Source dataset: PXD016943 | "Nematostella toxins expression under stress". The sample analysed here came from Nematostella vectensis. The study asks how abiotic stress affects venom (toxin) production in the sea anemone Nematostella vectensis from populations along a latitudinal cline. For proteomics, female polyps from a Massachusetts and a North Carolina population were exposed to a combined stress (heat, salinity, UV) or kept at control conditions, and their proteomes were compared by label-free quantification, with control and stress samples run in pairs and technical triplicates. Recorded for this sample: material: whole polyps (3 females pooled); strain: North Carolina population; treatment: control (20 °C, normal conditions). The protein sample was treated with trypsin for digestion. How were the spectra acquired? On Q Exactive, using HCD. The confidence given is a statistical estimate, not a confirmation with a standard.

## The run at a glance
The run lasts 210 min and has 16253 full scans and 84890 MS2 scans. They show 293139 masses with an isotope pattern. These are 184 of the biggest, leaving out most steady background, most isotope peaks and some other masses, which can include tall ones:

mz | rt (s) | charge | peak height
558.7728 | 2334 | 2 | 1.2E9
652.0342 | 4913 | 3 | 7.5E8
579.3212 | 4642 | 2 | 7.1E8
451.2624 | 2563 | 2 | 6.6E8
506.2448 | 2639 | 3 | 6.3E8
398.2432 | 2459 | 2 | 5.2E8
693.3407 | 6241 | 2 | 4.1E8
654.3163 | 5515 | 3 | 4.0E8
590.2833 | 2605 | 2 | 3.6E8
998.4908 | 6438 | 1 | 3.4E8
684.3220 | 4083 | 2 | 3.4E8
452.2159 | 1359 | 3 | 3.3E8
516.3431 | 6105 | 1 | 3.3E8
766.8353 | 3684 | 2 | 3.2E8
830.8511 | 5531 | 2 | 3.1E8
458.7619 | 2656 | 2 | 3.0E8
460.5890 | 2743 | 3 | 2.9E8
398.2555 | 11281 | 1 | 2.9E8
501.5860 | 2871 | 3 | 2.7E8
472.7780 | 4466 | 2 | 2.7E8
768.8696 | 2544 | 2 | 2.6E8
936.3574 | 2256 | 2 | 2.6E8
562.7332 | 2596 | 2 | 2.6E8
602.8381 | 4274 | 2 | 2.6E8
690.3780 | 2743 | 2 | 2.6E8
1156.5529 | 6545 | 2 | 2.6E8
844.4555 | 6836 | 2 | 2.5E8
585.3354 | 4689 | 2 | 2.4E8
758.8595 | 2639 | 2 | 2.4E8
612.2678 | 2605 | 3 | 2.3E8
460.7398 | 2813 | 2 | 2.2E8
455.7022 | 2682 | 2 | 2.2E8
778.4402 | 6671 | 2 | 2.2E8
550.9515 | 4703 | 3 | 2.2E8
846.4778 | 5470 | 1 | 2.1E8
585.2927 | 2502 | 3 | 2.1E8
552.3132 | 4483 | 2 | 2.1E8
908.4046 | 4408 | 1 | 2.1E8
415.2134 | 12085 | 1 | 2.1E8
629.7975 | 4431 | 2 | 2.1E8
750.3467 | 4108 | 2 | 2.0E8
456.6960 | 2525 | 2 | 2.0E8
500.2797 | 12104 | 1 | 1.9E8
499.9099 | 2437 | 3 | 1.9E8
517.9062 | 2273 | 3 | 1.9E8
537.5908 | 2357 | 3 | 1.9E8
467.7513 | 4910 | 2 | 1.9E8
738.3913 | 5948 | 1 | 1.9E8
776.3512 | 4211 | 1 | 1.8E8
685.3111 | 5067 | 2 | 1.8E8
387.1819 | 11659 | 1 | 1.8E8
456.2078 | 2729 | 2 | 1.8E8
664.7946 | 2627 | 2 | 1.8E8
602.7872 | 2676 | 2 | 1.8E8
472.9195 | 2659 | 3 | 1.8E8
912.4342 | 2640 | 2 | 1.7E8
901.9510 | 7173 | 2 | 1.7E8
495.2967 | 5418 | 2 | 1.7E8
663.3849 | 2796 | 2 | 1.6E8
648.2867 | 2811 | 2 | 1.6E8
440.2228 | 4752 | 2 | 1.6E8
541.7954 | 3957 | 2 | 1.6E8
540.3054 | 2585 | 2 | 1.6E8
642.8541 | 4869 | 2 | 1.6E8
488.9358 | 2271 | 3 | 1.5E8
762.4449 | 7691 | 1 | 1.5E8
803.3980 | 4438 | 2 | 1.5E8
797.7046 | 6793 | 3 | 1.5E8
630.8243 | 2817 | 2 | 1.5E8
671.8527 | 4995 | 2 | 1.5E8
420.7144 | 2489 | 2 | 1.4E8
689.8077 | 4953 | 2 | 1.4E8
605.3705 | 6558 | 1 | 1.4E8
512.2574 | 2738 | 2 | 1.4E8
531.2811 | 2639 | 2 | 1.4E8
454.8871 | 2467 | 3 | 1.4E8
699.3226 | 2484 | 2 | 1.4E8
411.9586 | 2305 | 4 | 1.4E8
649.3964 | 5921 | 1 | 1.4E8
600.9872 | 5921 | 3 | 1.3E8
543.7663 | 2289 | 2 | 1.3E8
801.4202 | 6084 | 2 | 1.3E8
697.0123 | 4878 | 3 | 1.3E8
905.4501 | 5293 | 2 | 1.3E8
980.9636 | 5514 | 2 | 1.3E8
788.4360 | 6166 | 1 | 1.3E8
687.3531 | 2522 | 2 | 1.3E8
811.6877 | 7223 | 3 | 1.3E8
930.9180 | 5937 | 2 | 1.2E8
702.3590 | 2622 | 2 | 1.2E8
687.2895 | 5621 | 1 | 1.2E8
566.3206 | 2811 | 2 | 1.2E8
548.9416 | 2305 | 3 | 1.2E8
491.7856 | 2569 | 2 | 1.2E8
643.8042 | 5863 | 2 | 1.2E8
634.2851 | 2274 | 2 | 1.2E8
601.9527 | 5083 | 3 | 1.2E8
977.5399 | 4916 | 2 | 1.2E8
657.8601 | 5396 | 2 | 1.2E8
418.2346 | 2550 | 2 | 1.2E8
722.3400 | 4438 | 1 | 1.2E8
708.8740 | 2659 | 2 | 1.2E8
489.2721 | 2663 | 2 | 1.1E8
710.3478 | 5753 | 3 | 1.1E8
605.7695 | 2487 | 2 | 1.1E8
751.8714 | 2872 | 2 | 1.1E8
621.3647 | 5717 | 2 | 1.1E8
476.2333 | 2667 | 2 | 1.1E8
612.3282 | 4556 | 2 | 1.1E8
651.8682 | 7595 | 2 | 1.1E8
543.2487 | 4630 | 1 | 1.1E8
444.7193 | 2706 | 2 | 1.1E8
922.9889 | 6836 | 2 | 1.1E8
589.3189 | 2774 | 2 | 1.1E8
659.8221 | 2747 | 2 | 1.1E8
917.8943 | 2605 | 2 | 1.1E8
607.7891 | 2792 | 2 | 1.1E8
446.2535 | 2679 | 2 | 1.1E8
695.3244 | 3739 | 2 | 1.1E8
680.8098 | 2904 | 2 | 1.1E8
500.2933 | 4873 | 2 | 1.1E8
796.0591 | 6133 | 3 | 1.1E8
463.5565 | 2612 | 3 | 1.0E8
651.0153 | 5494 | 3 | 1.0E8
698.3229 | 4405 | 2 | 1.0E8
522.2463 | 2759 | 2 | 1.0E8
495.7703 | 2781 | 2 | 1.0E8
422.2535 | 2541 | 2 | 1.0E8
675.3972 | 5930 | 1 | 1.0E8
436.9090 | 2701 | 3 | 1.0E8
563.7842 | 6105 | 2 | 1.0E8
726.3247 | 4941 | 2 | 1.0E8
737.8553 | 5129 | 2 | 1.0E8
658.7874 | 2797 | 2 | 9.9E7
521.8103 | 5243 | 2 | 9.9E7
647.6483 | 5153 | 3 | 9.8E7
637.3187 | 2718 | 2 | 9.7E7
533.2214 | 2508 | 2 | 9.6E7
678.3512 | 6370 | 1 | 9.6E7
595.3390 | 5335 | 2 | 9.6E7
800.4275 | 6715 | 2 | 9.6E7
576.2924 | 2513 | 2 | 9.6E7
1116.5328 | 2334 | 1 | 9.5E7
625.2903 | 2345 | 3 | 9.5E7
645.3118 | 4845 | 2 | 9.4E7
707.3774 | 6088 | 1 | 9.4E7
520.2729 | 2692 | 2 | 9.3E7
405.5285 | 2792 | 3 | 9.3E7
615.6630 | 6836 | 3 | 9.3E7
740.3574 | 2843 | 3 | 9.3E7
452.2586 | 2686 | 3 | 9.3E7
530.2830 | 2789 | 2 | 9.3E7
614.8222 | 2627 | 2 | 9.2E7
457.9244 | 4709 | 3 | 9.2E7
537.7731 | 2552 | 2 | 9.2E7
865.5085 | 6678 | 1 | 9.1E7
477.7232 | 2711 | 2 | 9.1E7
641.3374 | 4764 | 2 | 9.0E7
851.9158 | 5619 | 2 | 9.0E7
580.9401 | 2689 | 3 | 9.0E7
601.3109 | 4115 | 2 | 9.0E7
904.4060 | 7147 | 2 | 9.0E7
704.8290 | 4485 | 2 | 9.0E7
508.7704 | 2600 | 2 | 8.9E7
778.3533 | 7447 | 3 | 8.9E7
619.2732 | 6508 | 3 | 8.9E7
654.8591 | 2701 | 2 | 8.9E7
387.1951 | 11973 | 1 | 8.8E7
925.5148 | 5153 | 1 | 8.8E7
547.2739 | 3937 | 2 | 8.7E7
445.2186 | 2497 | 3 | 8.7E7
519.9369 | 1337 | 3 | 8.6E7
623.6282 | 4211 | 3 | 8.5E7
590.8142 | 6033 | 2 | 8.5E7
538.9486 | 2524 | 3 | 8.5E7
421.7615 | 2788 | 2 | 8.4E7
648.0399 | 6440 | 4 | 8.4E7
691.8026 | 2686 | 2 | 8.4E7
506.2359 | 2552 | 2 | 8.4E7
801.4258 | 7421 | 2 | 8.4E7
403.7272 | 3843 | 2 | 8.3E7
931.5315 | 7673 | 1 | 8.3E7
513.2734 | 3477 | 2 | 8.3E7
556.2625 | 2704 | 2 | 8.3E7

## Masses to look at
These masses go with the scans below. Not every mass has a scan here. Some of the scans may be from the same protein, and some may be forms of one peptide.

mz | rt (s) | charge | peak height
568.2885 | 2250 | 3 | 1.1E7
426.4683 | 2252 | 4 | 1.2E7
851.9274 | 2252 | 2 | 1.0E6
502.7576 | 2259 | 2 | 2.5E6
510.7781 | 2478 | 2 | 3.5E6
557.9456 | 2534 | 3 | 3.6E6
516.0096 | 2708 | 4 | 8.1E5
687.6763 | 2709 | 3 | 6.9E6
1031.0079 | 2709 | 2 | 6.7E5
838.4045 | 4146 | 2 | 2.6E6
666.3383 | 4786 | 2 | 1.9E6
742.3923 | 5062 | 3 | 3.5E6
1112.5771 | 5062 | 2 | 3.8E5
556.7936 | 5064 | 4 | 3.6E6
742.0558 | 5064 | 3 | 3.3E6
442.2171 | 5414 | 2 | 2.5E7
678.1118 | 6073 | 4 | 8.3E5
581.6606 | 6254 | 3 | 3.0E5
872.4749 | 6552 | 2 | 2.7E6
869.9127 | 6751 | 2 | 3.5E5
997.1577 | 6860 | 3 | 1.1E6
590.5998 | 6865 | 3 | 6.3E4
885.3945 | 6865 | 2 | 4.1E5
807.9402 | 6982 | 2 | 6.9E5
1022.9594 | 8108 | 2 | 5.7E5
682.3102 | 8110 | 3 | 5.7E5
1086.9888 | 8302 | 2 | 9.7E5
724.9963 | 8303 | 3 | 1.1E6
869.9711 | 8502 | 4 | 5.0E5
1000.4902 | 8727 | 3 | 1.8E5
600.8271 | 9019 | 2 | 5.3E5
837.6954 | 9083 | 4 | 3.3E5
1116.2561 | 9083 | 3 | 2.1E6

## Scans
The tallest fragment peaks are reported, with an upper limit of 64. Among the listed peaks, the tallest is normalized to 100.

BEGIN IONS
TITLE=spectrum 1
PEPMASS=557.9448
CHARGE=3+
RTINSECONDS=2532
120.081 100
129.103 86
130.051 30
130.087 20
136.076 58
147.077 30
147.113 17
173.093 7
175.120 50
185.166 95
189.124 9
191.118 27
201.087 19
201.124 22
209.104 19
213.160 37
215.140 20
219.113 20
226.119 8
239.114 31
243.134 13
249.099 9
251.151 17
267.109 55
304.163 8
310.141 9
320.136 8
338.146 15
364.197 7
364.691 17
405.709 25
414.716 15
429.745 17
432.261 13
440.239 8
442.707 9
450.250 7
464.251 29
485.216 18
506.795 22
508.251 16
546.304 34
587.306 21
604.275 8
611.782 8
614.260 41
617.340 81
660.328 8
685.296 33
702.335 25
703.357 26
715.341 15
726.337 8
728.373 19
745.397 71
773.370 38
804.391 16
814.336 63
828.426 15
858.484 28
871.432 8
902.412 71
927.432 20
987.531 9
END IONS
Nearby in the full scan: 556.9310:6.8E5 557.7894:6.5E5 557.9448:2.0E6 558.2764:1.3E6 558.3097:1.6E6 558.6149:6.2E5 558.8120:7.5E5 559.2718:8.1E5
Likeliest peptide: HEAFEAELQANKER
Estimated confidence: 99%
Other possibilities: none found
Ions assigned:
- y1, 175.120
- y2, 304.163
- y3, 432.261
- y4, 546.304
- y5, 617.340
- y6, 745.397
- y7, 858.484
- y7++, 429.745
- y8, 987.531
- y12++, 703.357
- b2, 267.109
- b3, 338.146
- b4, 485.216
- b5, 614.260
- b6, 685.296
- b7, 814.336
- b8, 927.432
- y6-NH3, 728.373
- y6-H2O++, 364.197
- y6-NH3++, 364.691
- b2-H2O, 249.099
- b3-H2O, 320.136
- b11-H2O++, 611.782
- a2, 239.114
- int EA-CO, 173.093
- int AF-CO, 191.118
- int EA, 201.087
- int EL-CO, 215.140
- int AF, 219.113
- int EL, 243.134
- Imm-F, 120.081

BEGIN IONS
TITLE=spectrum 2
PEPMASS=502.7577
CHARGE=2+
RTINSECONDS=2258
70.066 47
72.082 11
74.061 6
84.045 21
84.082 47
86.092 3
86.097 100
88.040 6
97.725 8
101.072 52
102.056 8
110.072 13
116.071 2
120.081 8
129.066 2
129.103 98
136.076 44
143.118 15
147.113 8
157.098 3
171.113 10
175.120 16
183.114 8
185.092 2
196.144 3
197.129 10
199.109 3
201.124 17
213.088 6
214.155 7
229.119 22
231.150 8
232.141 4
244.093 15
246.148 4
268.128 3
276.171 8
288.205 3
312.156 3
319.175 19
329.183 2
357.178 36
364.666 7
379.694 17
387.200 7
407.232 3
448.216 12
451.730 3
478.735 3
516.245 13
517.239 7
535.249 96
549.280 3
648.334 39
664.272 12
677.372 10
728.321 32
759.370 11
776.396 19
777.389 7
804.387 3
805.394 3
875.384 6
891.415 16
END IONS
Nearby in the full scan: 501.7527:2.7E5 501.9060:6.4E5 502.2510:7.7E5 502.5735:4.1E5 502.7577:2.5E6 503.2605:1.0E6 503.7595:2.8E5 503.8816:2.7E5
Likeliest peptide: LDQISESGR
Estimated confidence: 99%
Other possibilities: none found
Ions assigned:
- y1, 175.120
- y2, 232.141
- y3, 319.175
- y4, 448.216
- y5, 535.249
- y5++, 268.128
- y6, 648.334
- y7, 776.396
- y8, 891.415
- b2, 229.119
- b3, 357.178
- y5-H2O, 517.239
- y7-NH3, 759.370
- y7-H2O++, 379.694
- a2, 201.124
- a3, 329.183
- int DQ, 244.093
- Imm-E-H2O, 84.045
- Imm-L/I, 86.097
- Imm-D, 88.040
- Imm-Q, 101.072
- Imm-E, 102.056

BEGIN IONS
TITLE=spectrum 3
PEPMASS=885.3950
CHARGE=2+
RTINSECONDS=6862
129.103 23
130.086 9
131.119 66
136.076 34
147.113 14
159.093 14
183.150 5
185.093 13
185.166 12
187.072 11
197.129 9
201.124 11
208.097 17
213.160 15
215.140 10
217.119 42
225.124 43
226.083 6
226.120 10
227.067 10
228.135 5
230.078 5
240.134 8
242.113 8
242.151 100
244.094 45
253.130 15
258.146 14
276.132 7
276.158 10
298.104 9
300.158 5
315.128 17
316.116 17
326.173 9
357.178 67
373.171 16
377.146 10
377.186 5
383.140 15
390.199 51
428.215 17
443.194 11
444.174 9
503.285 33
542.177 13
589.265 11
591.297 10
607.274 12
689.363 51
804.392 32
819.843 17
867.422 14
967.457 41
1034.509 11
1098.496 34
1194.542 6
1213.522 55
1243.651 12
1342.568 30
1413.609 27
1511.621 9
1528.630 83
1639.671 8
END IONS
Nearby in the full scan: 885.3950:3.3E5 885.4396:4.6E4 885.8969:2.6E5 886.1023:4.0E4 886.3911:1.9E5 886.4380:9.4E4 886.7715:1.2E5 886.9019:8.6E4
Likeliest peptide: IQDAEDMYDWLNEK
Estimated confidence: 99%
Other possibilities: none found
Ions assigned:
- y1, 147.113
- y2, 276.158
- y3, 390.199
- y4, 503.285
- y5, 689.363
- y6, 804.392
- y7, 967.457
- y8, 1098.496
- y9, 1213.522
- y10, 1342.568
- y11, 1413.609
- y12, 1528.630
- b2, 242.151
- b3, 357.178
- b4, 428.215
- y1-H2O, 129.103
- y1-NH3, 130.086
- y2-H2O, 258.146
- y3-NH3, 373.171
- y13-NH3, 1639.671
- y13-H2O++, 819.843
- b2-NH3, 225.124
- int DA, 187.072
- int LN, 228.135
- int QD, 244.094
- int DAE-H2O, 298.104
- int DAE, 316.116
- int QDAE, 444.174
- Imm-Y, 136.076
- Imm-W, 159.093

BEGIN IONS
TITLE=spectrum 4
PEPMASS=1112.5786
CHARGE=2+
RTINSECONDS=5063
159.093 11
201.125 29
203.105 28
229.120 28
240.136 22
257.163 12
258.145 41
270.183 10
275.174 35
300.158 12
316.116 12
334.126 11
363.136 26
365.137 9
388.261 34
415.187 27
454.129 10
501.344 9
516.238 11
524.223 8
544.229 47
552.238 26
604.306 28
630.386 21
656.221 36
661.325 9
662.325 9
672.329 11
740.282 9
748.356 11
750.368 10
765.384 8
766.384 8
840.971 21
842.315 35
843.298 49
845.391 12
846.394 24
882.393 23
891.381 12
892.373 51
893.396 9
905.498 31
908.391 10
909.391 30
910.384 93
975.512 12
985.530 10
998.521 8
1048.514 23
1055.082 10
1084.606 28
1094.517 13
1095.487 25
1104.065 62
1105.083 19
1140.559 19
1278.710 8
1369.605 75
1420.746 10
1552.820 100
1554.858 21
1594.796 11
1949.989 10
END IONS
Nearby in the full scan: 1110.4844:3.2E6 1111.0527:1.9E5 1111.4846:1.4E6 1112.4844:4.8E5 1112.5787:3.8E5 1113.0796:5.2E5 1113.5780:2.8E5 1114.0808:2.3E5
Likeliest peptide: DLADEKPENKPEIDELLQK
Estimated confidence: 99%
Other possibilities: none found
Ions assigned:
- y2, 275.174
- y3, 388.261
- y4, 501.344
- y5, 630.386
- y9, 1084.606
- y13, 1552.820
- y14++, 840.971
- y15++, 905.498
- y17++, 998.521
- y18++, 1055.082
- b2, 229.120
- b3, 300.158
- b4, 415.187
- b5, 544.229
- b6, 672.329
- b10, 1140.559
- b14, 1594.796
- b17, 1949.989
- b17++, 975.512
- y2-H2O, 257.163
- y2-NH3, 258.145
- a2, 201.125
- a5, 516.238
- precursor-NH3++, 1104.065
- int ADE, 316.116

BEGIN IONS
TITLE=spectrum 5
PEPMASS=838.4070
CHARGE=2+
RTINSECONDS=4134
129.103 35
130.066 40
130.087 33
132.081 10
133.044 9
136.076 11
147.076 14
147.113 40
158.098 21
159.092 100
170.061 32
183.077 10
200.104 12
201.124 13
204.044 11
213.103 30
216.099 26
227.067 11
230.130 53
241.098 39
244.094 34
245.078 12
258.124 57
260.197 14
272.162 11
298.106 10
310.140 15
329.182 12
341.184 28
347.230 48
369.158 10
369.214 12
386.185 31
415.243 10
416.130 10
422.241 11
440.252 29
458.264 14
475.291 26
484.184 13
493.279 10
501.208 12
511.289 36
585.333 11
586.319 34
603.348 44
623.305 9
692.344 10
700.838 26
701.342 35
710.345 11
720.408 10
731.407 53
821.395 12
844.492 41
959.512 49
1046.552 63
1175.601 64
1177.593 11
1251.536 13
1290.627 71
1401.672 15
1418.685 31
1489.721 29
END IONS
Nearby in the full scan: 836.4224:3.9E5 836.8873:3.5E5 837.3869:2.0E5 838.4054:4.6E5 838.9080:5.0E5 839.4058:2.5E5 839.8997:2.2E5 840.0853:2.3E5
Likeliest peptide: WAQDESDLQQQSLK
Estimated confidence: 99%
Other possibilities: none found
Ions assigned:
- y1, 147.113
- y2, 260.197
- y3, 347.230
- y4, 475.291
- y5, 603.348
- y6, 731.407
- y7, 844.492
- y8, 959.512
- y9, 1046.552
- y10, 1175.601
- y11, 1290.627
- y12, 1418.685
- y13, 1489.721
- b2, 258.124
- b3, 386.185
- b4, 501.208
- y1-H2O, 129.103
- y1-NH3, 130.087
- y4-NH3, 458.264
- y5-H2O, 585.333
- y5-NH3, 586.319
- y12-NH3, 1401.672
- y12-H2O++, 700.838
- b3-NH3, 369.158
- b4-NH3, 484.184
- a2, 230.130
- int AQ, 200.104
- int SL, 201.124
- int QS, 216.099
- int DE-H2O, 227.067
- int QD, 244.094
- int DE, 245.078
- int QSL, 329.182
- Imm-W, 159.092
- y12-H2O++ M+1, 701.342

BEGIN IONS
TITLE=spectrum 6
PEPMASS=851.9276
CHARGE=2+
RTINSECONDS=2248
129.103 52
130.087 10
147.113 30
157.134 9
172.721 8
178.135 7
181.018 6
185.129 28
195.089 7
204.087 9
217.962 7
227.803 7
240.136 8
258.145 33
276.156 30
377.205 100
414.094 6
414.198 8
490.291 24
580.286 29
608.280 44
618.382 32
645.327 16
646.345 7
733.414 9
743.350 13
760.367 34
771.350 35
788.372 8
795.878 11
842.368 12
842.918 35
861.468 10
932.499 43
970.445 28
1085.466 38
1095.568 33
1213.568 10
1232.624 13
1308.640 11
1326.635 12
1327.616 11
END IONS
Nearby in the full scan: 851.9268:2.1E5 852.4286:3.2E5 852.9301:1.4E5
Likeliest peptide: LANDGHYAQDKITEK
Estimated confidence: 99%
Other possibilities: none found
Ions assigned:
- y1, 147.113
- y2, 276.156
- y3, 377.205
- y4, 490.291
- y5, 618.382
- y6, 733.414
- y7, 861.468
- y8, 932.499
- y9, 1095.568
- y10, 1232.624
- y11++, 645.327
- b2, 185.129
- b4, 414.198
- b6, 608.280
- b7, 771.350
- b8, 842.368
- b9, 970.445
- b10, 1085.466
- b11, 1213.568
- b12, 1326.635
- y1-H2O, 129.103
- y1-NH3, 130.087
- y2-H2O, 258.145
- b12-H2O, 1308.640
- a2, 157.134
- a6, 580.286
- a7, 743.350
- precursor-H2O++, 842.918
- int GH, 195.089

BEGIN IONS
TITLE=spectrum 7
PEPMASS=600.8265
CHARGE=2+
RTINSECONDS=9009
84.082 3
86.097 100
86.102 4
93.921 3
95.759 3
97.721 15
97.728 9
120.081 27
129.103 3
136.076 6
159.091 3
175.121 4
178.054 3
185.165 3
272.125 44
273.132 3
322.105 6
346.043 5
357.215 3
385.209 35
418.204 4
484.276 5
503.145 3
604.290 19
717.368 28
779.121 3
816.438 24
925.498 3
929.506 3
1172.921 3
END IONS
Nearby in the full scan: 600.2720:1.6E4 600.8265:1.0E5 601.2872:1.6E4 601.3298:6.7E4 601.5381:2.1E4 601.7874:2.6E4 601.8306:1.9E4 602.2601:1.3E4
Likeliest peptide: (+43.01)-DLLVLWENR
Estimated confidence: 85%
Other possibilities: something unlisted, 15%
Ions assigned:
- y1, 175.121
- y3, 418.204
- y4, 604.290
- y5, 717.368
- y6, 816.438
- y7, 929.506
- b2, 272.125
- b3, 385.209
- b4, 484.276
- a3, 357.215
- Imm-L/I, 86.097
- Imm-W, 159.091

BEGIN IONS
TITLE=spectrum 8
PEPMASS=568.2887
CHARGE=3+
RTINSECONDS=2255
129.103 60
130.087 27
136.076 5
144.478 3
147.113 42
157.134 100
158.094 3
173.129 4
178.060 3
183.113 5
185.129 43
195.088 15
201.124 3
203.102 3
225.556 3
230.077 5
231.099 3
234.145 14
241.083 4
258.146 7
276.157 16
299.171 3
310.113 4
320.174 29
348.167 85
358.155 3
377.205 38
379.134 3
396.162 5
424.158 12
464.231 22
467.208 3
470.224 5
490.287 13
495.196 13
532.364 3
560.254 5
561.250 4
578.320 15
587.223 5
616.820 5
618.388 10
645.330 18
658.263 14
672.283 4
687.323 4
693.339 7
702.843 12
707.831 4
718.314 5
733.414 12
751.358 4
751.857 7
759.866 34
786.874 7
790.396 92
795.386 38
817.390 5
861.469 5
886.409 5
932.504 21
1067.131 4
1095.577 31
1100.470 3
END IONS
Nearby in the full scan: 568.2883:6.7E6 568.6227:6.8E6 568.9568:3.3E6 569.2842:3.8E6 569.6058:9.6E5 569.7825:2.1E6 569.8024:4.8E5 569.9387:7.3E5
Same neutral mass as scan 6, at another charge and at about the same time. Shared peaks include that scan's y3, y4, y5, y6, y7, y8, y9 and y11++.
Likeliest peptide: LANDGHYAQDKITEK
Estimated confidence: 99%
Other possibilities: none found
Ions assigned:
- y1, 147.113
- y2, 276.157
- y3, 377.205
- y4, 490.287
- y5, 618.388
- y6, 733.414
- y7, 861.469
- y8, 932.504
- y9, 1095.577
- y10++, 616.820
- y11++, 645.330
- y12++, 702.843
- y13++, 759.866
- y14++, 795.386
- b2, 185.129
- b3, 299.171
- y1-H2O, 129.103
- y1-NH3, 130.087
- y2-H2O, 258.146
- y13-NH3++, 751.358
- y14-NH3++, 786.874
- a2, 157.134
- int GH, 195.088
- int TE-CO, 203.102
- int ND, 230.077
- int TE, 231.099
- int GHY, 358.155
- int NDGH, 424.158
- Imm-Y, 136.076

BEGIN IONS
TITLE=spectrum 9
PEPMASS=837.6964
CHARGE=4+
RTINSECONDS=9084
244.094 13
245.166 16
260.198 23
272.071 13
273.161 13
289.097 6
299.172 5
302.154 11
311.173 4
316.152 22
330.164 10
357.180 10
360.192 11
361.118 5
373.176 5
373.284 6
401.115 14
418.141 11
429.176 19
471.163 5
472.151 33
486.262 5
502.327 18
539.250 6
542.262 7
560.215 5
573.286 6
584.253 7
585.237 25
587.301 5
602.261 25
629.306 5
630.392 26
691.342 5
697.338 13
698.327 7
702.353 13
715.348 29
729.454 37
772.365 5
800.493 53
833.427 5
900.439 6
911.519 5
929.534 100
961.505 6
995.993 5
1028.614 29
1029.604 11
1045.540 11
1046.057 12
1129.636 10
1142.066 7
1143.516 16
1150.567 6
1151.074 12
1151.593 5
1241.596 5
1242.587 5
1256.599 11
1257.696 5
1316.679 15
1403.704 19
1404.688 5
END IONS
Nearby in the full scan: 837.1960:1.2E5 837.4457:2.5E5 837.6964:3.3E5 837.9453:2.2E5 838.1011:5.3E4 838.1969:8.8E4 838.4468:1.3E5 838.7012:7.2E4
Likeliest peptide: QC(+57.02)EALLGQQDLFLSKEEVGATVEAVQELIK selected as M+2
Estimated confidence: 99%
Other possibilities: none found
Ions assigned:
- y2, 260.198
- y3, 373.284
- y4, 502.327
- y5, 630.392
- y6, 729.454
- y7, 800.493
- y8, 929.534
- y9, 1028.614
- b2, 289.097
- b3, 418.141
- b5, 602.261
- b6, 715.348
- b7, 772.365
- b8, 900.439
- b10, 1143.516
- b11, 1256.599
- y8-H2O, 911.519
- b2-NH3, 272.071
- b3-NH3, 401.115
- b4-H2O, 471.163
- b4-NH3, 472.151
- b5-H2O, 584.253
- b5-NH3, 585.237
- b6-H2O, 697.338
- b6-NH3, 698.327
- b21-H2O++, 1150.567
- b21-NH3++, 1151.074
- int QD, 244.094
- int LGQ, 299.172
- int QDL, 357.180
- int C(+57.02)EA, 361.118
- int GQQD, 429.176
- int KEEV, 486.262

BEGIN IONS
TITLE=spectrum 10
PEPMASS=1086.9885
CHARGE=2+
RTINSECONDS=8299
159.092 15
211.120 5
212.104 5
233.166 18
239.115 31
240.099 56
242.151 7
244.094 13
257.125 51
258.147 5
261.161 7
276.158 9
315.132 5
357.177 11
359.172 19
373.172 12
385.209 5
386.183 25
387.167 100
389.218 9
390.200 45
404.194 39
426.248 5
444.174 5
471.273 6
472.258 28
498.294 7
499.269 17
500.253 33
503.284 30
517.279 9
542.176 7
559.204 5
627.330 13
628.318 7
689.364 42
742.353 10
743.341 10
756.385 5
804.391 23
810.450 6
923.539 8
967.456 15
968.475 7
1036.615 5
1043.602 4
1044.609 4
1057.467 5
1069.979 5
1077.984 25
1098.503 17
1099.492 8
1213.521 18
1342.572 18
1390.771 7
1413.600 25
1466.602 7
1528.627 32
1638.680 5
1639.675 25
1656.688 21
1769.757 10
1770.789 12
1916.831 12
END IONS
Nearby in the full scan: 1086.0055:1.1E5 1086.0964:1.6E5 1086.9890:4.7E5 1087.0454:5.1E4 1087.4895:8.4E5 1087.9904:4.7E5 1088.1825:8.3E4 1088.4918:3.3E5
Compared with scan 3, the neutral mass is about 403.19 Da heavier. The peaks in common include scan 3's y5, y6, y7, y8, y9, y10, y11 and y12.
Likeliest peptide: QQFIQDAEDMYDWLNEK
Estimated confidence: 99%
Other possibilities: none found
Ions assigned:
- y2, 276.158
- y3, 390.200
- y4, 503.284
- y5, 689.364
- y6, 804.391
- y7, 967.456
- y8, 1098.503
- y9, 1213.521
- y10, 1342.572
- y11, 1413.600
- y12, 1528.627
- y13, 1656.688
- y14, 1769.757
- y15, 1916.831
- b2, 257.125
- b3, 404.194
- b4, 517.279
- y2-H2O, 258.147
- y3-NH3, 373.172
- y13-H2O, 1638.680
- y13-NH3, 1639.675
- b2-H2O, 239.115
- b2-NH3, 240.099
- b3-H2O, 386.183
- b3-NH3, 387.167
- b4-H2O, 499.269
- b4-NH3, 500.253
- b5-H2O, 627.330
- b5-NH3, 628.318
- b6-H2O, 742.353
- b6-NH3, 743.341
- b9-H2O, 1057.467
- b12-H2O, 1466.602
- precursor-H2O++, 1077.984
- int FI-CO, 233.166
- int IQ, 242.151
- int QD, 244.094
- int FI, 261.161
- int QDA, 315.132
- int IQD, 357.177
- int QFI, 389.218
- int QDAE, 444.174
- Imm-W, 159.092

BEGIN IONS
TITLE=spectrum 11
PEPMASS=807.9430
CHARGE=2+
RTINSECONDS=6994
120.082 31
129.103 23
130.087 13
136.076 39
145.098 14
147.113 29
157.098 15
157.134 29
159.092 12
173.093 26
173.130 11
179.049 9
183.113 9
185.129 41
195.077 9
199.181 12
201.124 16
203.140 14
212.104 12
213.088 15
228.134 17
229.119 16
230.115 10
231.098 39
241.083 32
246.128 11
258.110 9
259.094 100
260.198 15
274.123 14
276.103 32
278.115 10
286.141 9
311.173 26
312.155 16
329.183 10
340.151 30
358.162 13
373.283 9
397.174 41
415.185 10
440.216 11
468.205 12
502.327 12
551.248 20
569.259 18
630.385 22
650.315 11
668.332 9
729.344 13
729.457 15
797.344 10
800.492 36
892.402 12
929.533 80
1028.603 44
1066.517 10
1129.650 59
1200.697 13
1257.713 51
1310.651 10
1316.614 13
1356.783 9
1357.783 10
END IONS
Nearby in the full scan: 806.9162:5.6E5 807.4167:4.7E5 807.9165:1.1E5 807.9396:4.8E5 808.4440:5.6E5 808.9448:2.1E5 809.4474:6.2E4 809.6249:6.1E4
Likeliest peptide: EEVGATVEAVQELIK
Estimated confidence: 99%
Other possibilities: none found
Ions assigned:
- y1, 147.113
- y2, 260.198
- y3, 373.283
- y4, 502.327
- y5, 630.385
- y6, 729.457
- y7, 800.492
- y8, 929.533
- y9, 1028.603
- y10, 1129.650
- y11, 1200.697
- y12, 1257.713
- y13, 1356.783
- b2, 259.094
- b3, 358.162
- b4, 415.185
- y1-H2O, 129.103
- y1-NH3, 130.087
- b2-H2O, 241.083
- b3-H2O, 340.151
- b4-H2O, 397.174
- b6-H2O, 569.259
- b7-H2O, 668.332
- a2, 231.098
- int AT-CO, 145.098
- int VG, 157.098
- int AT, 173.093
- int TV-CO, 173.130
- int TV-H2O, 183.113
- int TV, 201.124
- int GAT-H2O, 212.104
- int VQ, 228.134
- int EV, 229.119
- int GAT, 230.115
- int QE, 258.110
- int EVG, 286.141
- int VGAT, 329.183
- y13 M+1, 1357.783

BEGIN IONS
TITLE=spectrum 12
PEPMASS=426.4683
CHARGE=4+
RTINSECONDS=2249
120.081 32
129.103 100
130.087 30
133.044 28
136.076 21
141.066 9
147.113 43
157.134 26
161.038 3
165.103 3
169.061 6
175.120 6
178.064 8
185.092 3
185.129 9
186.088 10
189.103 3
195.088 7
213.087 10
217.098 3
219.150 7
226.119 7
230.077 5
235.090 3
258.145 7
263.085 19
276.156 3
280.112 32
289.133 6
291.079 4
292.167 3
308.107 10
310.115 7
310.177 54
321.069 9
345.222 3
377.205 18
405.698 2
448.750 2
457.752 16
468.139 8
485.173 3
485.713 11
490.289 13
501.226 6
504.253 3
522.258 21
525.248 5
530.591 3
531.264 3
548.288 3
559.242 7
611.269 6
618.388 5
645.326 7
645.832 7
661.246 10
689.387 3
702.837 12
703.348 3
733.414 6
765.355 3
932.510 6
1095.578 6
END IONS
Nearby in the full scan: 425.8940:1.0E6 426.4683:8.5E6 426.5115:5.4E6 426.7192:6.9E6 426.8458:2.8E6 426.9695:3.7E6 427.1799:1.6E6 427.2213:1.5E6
Same neutral mass as scan 8, in a different charge state and at about the same time. The peaks in common include scan 8's y3, y4, y5, y6, y8, y9, y11++ and y12++.
Likeliest peptide: LANDGHYAQDKITEK
Estimated confidence: 99%
Other possibilities: none found
Ions assigned:
- y1, 147.113
- y2, 276.156
- y3, 377.205
- y3++, 189.103
- y4, 490.289
- y5, 618.388
- y6, 733.414
- y8, 932.510
- y9, 1095.578
- y9++, 548.288
- y11++, 645.326
- y12++, 702.837
- y14+++, 530.591
- b2, 185.129
- y1-H2O, 129.103
- y1-NH3, 130.087
- y2-H2O, 258.145
- y8-H2O++, 457.752
- a2, 157.134
- int DGH, 310.115
- Imm-Y, 136.076
- y11++ M+1, 645.832

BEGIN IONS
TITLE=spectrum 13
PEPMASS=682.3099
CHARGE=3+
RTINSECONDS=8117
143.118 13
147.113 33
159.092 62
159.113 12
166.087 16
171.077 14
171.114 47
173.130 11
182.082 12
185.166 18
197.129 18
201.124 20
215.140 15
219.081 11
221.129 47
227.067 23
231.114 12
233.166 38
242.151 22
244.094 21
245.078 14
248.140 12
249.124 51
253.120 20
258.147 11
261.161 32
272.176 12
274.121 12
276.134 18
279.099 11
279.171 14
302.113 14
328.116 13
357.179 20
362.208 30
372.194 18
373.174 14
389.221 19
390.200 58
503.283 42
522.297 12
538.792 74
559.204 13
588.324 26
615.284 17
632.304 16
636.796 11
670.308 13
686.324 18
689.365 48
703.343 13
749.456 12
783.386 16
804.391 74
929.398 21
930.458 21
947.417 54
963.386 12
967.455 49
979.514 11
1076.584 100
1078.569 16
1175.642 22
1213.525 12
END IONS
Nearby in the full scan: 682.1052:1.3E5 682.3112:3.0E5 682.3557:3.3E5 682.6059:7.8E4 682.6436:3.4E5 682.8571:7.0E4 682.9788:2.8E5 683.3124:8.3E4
Against scan 10, this peptide measures about 128.05 Da lighter. The peaks in common include that scan's y3, y4, y5, y6, y7 and y9. Shifted by that mass: that scan's b3 to 276.134 (b2 here), b4 to 389.221 (b3 here).
Likeliest peptide: QFIQDAEDMYDWLNEK
Estimated confidence: 99%
Other possibilities: none found
Ions assigned:
- y1, 147.113
- y3, 390.200
- y4, 503.283
- y5, 689.365
- y6, 804.391
- y7, 967.455
- y9, 1213.525
- b2, 276.134
- b3, 389.221
- b5, 632.304
- b6, 703.343
- b8, 947.417
- y2-H2O, 258.147
- y3-NH3, 373.174
- b3-NH3, 372.194
- b5-NH3, 615.284
- b8-H2O, 929.398
- a2, 248.140
- int IQD, 357.179
- Imm-W, 159.092

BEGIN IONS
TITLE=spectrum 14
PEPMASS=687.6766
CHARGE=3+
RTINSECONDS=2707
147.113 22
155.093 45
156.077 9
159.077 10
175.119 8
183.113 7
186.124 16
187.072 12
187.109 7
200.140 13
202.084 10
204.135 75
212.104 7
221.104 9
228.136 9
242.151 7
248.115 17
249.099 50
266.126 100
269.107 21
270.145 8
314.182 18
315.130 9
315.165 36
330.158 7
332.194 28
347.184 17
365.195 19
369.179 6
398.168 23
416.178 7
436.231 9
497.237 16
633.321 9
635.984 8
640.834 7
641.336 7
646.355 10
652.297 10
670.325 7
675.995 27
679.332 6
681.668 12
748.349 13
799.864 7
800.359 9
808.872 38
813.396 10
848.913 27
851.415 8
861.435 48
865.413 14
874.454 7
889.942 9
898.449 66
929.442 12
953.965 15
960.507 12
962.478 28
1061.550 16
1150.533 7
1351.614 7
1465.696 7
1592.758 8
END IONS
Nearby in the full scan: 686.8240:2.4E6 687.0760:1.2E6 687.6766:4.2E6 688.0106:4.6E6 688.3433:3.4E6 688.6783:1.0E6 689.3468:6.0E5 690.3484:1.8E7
Likeliest peptide: HQVASEESYRDLSNIQGK
Estimated confidence: 99%
Other possibilities: none found
Ions assigned:
- y1, 147.113
- y2, 204.135
- y3, 332.194
- y6, 646.355
- y11++, 640.834
- y14++, 813.396
- y15++, 848.913
- y16++, 898.449
- y17++, 962.478
- b2, 266.126
- b3, 365.195
- b4, 436.231
- b14++, 808.872
- b15++, 865.413
- b16++, 929.442
- y2-H2O, 186.124
- y2-NH3, 187.109
- y3-H2O, 314.182
- y3-NH3, 315.165
- y16-NH3++, 889.942
- y17-NH3++, 953.965
- b2-H2O, 248.115
- b2-NH3, 249.099
- b3-H2O, 347.184
- b14-H2O++, 799.864
- b14-NH3++, 800.359
- precursor-H2O+++, 681.668
- int AS, 159.077
- int QV-CO, 200.140
- int SN, 202.084
- int QV, 228.136
- int IQ, 242.151
- y11++ M+1, 641.336

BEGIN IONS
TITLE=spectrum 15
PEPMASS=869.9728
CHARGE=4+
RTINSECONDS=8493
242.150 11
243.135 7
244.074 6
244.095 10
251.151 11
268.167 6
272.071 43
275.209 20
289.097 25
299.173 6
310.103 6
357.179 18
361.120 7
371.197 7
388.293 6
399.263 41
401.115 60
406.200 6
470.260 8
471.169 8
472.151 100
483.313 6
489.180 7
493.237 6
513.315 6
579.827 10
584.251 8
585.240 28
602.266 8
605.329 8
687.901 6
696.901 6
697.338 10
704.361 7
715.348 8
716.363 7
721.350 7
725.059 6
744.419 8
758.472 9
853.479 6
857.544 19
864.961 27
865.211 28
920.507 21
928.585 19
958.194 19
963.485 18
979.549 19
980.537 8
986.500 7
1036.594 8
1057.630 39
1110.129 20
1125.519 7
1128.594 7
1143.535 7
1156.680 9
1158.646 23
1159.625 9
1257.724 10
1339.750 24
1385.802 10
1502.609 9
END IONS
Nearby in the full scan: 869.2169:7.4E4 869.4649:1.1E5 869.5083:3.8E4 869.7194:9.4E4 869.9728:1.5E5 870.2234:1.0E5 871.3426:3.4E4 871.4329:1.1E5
Likeliest peptide: QC(+57.02)EALLGQQDLFLSKEEVGATVEAVQELIKK selected as M+3
Estimated confidence: 90%
Other possibilities: none found
Ions assigned:
- y2, 275.209
- y3, 388.293
- y6, 758.472
- y7, 857.544
- y8, 928.585
- y9, 1057.630
- y10, 1156.680
- y11, 1257.724
- y13, 1385.802
- y18++, 979.549
- y25+++, 920.507
- y26+++, 958.194
- b2, 289.097
- b4, 489.180
- b5, 602.266
- b6, 715.348
- b2-NH3, 272.071
- b3-NH3, 401.115
- b4-H2O, 471.169
- b4-NH3, 472.151
- b5-H2O, 584.251
- b5-NH3, 585.240
- b6-H2O, 697.338
- b10-H2O, 1125.519
- precursor-NH3++++, 864.961
- int EL, 243.135
- int QD, 244.095
- int LGQ, 299.173
- int QDL, 357.179
- int C(+57.02)EA, 361.120
- int VQEL, 470.260
- precursor-NH3++++ M+1, 865.211

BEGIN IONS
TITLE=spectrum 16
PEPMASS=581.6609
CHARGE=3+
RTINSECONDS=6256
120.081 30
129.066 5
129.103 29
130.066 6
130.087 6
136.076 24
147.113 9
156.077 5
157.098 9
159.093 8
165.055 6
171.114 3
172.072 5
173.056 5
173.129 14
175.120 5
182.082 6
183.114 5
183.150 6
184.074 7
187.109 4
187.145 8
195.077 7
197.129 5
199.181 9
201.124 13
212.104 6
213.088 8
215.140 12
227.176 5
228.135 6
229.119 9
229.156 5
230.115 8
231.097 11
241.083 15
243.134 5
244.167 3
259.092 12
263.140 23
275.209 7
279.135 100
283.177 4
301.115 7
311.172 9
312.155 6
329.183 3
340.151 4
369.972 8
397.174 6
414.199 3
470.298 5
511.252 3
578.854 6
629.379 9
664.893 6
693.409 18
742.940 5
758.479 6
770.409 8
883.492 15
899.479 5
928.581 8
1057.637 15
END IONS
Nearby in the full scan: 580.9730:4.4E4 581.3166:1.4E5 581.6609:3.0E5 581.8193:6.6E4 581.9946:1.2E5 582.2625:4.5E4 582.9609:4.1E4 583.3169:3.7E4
Relative to scan 11, this peptide measures about 128.09 Da heavier. The peaks in common include that scan's b2 and y1. Shifted by that mass: that scan's y5 to 758.479 (y6 here), y7 to 928.581 (y8 here), y8 to 1057.637 (y9 here).
Likeliest peptide: EEVGATVEAVQELIKK
Estimated confidence: 99%
Other possibilities: none found
Ions assigned:
- y1, 147.113
- y2, 275.209
- y6, 758.479
- y8, 928.581
- y9, 1057.637
- y10++, 578.854
- y11++, 629.379
- y12++, 664.893
- y13++, 693.409
- y14++, 742.940
- b2, 259.092
- y1-H2O, 129.103
- y1-NH3, 130.087
- b2-H2O, 241.083
- b3-H2O, 340.151
- b4-H2O, 397.174
- a2, 231.097
- int GAT-H2O, 212.104
- int VGA, 228.135
- int GAT, 230.115
- int VGAT, 329.183

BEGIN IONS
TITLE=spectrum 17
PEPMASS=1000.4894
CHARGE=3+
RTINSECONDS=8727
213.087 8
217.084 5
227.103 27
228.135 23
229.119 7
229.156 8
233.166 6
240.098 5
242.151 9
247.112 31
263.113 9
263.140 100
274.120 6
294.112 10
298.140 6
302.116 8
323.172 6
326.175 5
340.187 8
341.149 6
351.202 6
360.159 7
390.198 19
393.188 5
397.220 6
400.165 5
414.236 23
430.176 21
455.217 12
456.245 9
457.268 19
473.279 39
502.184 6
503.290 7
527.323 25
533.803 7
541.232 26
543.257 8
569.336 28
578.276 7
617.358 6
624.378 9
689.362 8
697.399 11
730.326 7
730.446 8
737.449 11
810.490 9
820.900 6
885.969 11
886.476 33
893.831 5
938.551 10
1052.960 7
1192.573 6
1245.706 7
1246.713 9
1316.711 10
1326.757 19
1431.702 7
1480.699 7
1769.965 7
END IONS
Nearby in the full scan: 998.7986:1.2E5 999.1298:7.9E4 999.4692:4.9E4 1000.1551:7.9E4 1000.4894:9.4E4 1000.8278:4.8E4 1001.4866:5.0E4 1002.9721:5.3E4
Likeliest peptide: LRDALQLQQFIQDAEDM(+15.99)YDWLNEK selected as M+1
Estimated confidence: 90%
Other possibilities: none found
Ions assigned:
- y3, 390.198
- y4, 503.290
- y5, 689.362
- b5, 569.336
- b6, 697.399
- b7, 810.490
- b8, 938.551
- b9++, 533.803
- b11, 1326.757

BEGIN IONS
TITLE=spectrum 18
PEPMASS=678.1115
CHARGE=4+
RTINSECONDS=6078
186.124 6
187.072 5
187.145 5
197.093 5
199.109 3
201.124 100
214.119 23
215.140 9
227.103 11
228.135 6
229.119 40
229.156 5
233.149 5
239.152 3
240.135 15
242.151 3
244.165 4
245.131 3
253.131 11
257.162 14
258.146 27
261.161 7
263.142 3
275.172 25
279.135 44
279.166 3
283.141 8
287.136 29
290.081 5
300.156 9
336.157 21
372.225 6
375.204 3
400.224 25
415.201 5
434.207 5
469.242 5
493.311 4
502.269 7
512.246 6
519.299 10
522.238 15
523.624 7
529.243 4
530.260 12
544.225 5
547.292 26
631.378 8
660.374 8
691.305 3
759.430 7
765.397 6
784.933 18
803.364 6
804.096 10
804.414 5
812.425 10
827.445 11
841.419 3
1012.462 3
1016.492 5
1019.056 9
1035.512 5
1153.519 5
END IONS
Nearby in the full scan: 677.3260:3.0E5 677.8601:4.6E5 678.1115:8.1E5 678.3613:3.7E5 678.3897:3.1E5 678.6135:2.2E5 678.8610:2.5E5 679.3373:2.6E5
Likeliest peptide: DLADEKPENKPEIDELLQKLDQK selected as M+1
Estimated confidence: 99%
Other possibilities: none found
Ions assigned:
- y2, 275.172
- y5, 631.378
- y6, 759.430
- y8++, 493.311
- y9+++, 372.225
- y13++, 784.933
- y13+++, 523.624
- y17++, 1019.056
- y21+++, 827.445
- b2, 229.119
- b3, 300.156
- b5, 544.225
- b9, 1012.462
- y2-H2O, 257.162
- y2-NH3, 258.146
- a2, 201.124
- int KPEN, 469.242

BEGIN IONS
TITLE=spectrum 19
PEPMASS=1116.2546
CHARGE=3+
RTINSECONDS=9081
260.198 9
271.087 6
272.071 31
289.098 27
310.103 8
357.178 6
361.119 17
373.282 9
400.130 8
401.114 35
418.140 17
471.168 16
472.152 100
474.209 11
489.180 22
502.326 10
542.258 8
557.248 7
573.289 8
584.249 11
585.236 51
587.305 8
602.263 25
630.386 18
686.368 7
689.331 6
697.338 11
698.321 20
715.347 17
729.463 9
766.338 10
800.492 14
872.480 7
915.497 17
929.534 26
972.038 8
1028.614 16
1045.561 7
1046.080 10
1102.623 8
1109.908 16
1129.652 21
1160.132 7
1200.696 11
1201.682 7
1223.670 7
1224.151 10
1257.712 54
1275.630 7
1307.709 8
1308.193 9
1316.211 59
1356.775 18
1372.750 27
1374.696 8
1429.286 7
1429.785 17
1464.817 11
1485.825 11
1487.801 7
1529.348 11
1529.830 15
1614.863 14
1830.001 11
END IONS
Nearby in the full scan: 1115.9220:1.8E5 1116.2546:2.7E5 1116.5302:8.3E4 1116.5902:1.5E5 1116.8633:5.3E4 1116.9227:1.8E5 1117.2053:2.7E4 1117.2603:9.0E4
Likeliest peptide: QC(+57.02)EALLGQQDLFLSKEEVGATVEAVQELIK selected as M+1
Estimated confidence: 99%
Other possibilities: none found
Ions assigned:
- y2, 260.198
- y3, 373.282
- y4, 502.326
- y5, 630.386
- y6, 729.463
- y7, 800.492
- y8, 929.534
- y9, 1028.614
- y10, 1129.652
- y11, 1200.696
- y12, 1257.712
- y13, 1356.775
- y14, 1485.825
- y15, 1614.863
- y17, 1830.001
- y17++, 915.497
- y18++, 972.038
- y19++, 1045.561
- y22++, 1223.670
- y24++, 1316.211
- y25++, 1372.750
- y26++, 1429.286
- y27++, 1464.817
- y28++, 1529.348
- b2, 289.098
- b3, 418.140
- b4, 489.180
- b5, 602.263
- b6, 715.347
- y24-NH3++, 1307.709
- b2-H2O, 271.087
- b2-NH3, 272.071
- b3-H2O, 400.130
- b3-NH3, 401.114
- b4-H2O, 471.168
- b4-NH3, 472.152
- b5-H2O, 584.249
- b5-NH3, 585.236
- b6-H2O, 697.338
- b6-NH3, 698.321
- precursor-H2O+++, 1109.908
- int QDL, 357.178
- int C(+57.02)EA, 361.119
- y26++ M+1, 1429.785

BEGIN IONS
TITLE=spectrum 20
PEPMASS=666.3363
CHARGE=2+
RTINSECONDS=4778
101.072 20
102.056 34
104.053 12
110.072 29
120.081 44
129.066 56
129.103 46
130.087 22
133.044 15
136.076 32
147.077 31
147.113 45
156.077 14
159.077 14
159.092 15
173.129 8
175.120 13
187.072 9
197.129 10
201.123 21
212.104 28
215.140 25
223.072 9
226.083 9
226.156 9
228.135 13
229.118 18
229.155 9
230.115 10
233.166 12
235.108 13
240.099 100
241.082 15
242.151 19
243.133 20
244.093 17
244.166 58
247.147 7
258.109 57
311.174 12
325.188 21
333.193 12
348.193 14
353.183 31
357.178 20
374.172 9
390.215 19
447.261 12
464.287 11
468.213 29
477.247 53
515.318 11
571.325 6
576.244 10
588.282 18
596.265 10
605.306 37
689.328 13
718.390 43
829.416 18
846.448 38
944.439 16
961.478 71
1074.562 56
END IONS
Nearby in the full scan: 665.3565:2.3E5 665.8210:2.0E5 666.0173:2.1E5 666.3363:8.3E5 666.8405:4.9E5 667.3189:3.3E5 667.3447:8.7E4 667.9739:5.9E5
Likeliest peptide: EQLDQLQSGWK
Estimated confidence: 99%
Other possibilities: none found
Ions assigned:
- y1, 147.113
- y2, 333.193
- y3, 390.215
- y4, 477.247
- y5, 605.306
- y6, 718.390
- y7, 846.448
- y8, 961.478
- y9, 1074.562
- b2, 258.109
- y1-H2O, 129.103
- y1-NH3, 130.087
- y5-NH3, 588.282
- y7-NH3, 829.416
- b2-H2O, 240.099
- b2-NH3, 241.082
- b3-H2O, 353.183
- b4-H2O, 468.213
- b5-H2O, 596.265
- a1, 102.056
- a2, 230.115
- int LD-CO, 201.123
- int LD, 229.118
- int QL, 242.151
- int DQ, 244.093
- int QLD, 357.178
- Imm-Q, 101.072
- Imm-W, 159.092

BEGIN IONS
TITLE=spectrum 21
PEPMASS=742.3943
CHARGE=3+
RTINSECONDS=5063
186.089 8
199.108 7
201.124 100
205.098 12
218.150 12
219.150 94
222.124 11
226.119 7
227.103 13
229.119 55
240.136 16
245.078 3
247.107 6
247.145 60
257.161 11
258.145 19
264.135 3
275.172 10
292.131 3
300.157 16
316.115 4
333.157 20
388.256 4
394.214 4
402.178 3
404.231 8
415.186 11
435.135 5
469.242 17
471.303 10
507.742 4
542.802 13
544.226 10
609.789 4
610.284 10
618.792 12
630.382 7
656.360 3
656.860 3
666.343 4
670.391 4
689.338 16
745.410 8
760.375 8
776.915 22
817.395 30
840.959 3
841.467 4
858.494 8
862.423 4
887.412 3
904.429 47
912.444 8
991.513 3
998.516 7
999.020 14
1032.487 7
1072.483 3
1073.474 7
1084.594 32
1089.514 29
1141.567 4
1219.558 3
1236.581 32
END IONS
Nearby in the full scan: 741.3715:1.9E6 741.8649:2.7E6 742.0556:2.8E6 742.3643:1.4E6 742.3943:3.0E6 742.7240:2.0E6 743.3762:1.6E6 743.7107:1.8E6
Likeliest peptide: DLADEKPENKPEIDELLQK selected as M+1
Estimated confidence: 90%
Other possibilities: none found
Ions assigned:
- y2, 275.172
- y3, 388.256
- y5, 630.382
- y6, 745.410
- y7, 858.494
- y9, 1084.594
- y9++, 542.802
- y13++, 776.915
- y14++, 840.959
- y17++, 998.516
- b2, 229.119
- b3, 300.157
- b4, 415.186
- b5, 544.226
- y2-H2O, 257.161
- y2-NH3, 258.145
- y7-NH3, 841.467
- a2, 201.124
- int ADE, 316.115
- int KPEN, 469.242
- y17++ M+1, 999.020

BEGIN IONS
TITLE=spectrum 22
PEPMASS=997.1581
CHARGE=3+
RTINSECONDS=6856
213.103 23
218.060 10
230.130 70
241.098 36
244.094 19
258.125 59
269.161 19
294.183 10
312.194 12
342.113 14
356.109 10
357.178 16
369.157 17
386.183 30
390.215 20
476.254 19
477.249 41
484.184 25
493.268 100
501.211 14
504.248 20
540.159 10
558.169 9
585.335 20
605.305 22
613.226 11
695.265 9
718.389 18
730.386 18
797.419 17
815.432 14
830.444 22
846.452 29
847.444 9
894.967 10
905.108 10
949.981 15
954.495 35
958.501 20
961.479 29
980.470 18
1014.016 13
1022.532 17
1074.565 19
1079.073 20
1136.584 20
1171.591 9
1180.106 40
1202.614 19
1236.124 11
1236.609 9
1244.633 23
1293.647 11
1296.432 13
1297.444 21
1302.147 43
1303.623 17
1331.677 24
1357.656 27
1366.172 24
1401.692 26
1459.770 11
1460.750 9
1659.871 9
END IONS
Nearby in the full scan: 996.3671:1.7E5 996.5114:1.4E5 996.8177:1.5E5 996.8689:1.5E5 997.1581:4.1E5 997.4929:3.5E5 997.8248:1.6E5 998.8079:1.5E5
Likeliest peptide: WAQDESDLQQQSLKEQLDQLQSGWK selected as M+1
Estimated confidence: 99%
Other possibilities: none found
Ions assigned:
- y3, 390.215
- y4, 477.249
- y5, 605.305
- y6, 718.389
- y7, 846.452
- y8, 961.479
- y9, 1074.565
- y10, 1202.614
- y11, 1331.677
- y12, 1459.770
- y12++, 730.386
- y14, 1659.871
- y14++, 830.444
- y16++, 958.501
- y17++, 1022.532
- y18++, 1079.073
- y19++, 1136.584
- y20++, 1180.106
- y21++, 1244.633
- y22++, 1302.147
- y23++, 1366.172
- y24++, 1401.692
- b2, 258.125
- b3, 386.183
- b4, 501.211
- y16-NH3++, 949.981
- y17-NH3++, 1014.016
- y20-NH3++, 1171.591
- y21-NH3++, 1236.124
- y23-NH3++, 1357.656
- b3-NH3, 369.157
- b4-NH3, 484.184
- b5-NH3, 613.226
- a2, 230.130
- int QD, 244.094
- int DLQ, 357.178

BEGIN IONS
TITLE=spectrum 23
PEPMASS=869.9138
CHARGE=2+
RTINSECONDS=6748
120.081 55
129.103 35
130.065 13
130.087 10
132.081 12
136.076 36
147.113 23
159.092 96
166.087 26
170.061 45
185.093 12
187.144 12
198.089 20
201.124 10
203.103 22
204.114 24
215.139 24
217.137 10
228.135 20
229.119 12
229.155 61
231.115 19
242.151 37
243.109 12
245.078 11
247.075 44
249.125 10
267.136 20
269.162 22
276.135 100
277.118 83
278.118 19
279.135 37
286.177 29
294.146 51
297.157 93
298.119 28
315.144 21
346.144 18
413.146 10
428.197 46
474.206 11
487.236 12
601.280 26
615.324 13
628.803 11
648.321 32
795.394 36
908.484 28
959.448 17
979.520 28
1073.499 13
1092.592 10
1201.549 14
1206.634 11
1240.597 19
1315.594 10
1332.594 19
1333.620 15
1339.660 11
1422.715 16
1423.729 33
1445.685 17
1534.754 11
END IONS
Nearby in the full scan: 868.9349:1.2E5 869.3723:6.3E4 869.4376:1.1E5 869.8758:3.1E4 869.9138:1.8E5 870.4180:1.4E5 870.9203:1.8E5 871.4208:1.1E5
Likeliest peptide: MDVQDEKINQMIQF
Estimated confidence: 99%
Other possibilities: none found
Ions assigned:
- y1, 166.087
- y2, 294.146
- b2, 247.075
- b3, 346.144
- b4, 474.206
- b8, 959.448
- b9, 1073.499
- b10, 1201.549
- b10++, 601.280
- b11, 1332.594
- b12, 1445.685
- y2-H2O, 276.135
- y2-NH3, 277.118
- y13-H2O++, 795.394
- int INQM, 487.236
- Imm-F, 120.081

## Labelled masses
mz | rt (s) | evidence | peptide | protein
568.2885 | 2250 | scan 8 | LANDGHYAQDKITEK | Spectrin beta chain (A7S1C0)
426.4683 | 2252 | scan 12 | LANDGHYAQDKITEK | Spectrin beta chain (A7S1C0)
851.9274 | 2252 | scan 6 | LANDGHYAQDKITEK | Spectrin beta chain (A7S1C0)
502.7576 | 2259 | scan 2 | LDQISESGR | Spectrin beta chain (A7S1C0)
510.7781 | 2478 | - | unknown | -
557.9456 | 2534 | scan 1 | HEAFEAELQANKER | Spectrin beta chain (A7S1C0)
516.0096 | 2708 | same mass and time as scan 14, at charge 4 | HQVASEESYRDLSNIQGK | Spectrin beta chain (A7S1C0)
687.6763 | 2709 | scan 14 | HQVASEESYRDLSNIQGK | Spectrin beta chain (A7S1C0)
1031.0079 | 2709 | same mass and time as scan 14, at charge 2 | HQVASEESYRDLSNIQGK | Spectrin beta chain (A7S1C0)
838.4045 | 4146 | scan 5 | WAQDESDLQQQSLK | Spectrin beta chain (A7S1C0)
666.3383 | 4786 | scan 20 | EQLDQLQSGWK | Spectrin beta chain (A7S1C0)
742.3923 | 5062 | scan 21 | DLADEKPENKPEIDELLQK selected as M+1 | Spectrin beta chain (A7S1C0)
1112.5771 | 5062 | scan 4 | DLADEKPENKPEIDELLQK | Spectrin beta chain (A7S1C0)
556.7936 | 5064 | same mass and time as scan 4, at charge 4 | DLADEKPENKPEIDELLQK | Spectrin beta chain (A7S1C0)
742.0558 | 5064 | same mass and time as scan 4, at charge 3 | DLADEKPENKPEIDELLQK | Spectrin beta chain (A7S1C0)
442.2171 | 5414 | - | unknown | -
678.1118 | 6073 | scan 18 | DLADEKPENKPEIDELLQKLDQK selected as M+1 | Spectrin beta chain (A7S1C0)
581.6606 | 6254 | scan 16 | EEVGATVEAVQELIKK | Spectrin beta chain (A7S1C0)
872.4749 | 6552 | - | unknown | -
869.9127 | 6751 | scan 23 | MDVQDEKINQMIQF | Spectrin beta chain (A7S1C0)
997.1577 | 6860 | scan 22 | WAQDESDLQQQSLKEQLDQLQSGWK selected as M+1 | Spectrin beta chain (A7S1C0)
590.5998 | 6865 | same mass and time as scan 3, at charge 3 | IQDAEDMYDWLNEK | Spectrin beta chain (A7S1C0)
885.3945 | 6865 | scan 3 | IQDAEDMYDWLNEK | Spectrin beta chain (A7S1C0)
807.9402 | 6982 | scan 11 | EEVGATVEAVQELIK | Spectrin beta chain (A7S1C0)
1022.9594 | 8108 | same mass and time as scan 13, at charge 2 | QFIQDAEDMYDWLNEK | Spectrin beta chain (A7S1C0)
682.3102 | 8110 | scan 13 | QFIQDAEDMYDWLNEK | Spectrin beta chain (A7S1C0)
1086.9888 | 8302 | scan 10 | QQFIQDAEDMYDWLNEK | Spectrin beta chain (A7S1C0)
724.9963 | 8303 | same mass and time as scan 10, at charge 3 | QQFIQDAEDMYDWLNEK | Spectrin beta chain (A7S1C0)
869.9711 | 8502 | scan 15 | QC(+57.02)EALLGQQDLFLSKEEVGATVEAVQELIKK selected as M+3 | Spectrin beta chain (A7S1C0)
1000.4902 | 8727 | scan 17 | LRDALQLQQFIQDAEDM(+15.99)YDWLNEK selected as M+1 | Spectrin beta chain (A7S1C0)
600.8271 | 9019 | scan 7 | (+43.01)-DLLVLWENR | Spectrin beta chain (A7S1C0)
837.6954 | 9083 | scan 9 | QC(+57.02)EALLGQQDLFLSKEEVGATVEAVQELIK selected as M+2 | Spectrin beta chain (A7S1C0)
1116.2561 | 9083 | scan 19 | QC(+57.02)EALLGQQDLFLSKEEVGATVEAVQELIK selected as M+1 | Spectrin beta chain (A7S1C0)

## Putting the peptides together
- Scans 1, 2, 3, 4, 5, 6, 7, 8, 9, 10, 11, 12, 13, 14, 15, 16, 17, 18, 19, 20, 21, 22 and 23: 19 peptides of Spectrin beta chain (NEMVEDRAFT_v1g165235, A7S1C0). These scans cover residues 1108-1141, 1160-1190, 1198-1211, 1215-1229, 1251-1292 and 1296-1341 of its 2297 residues.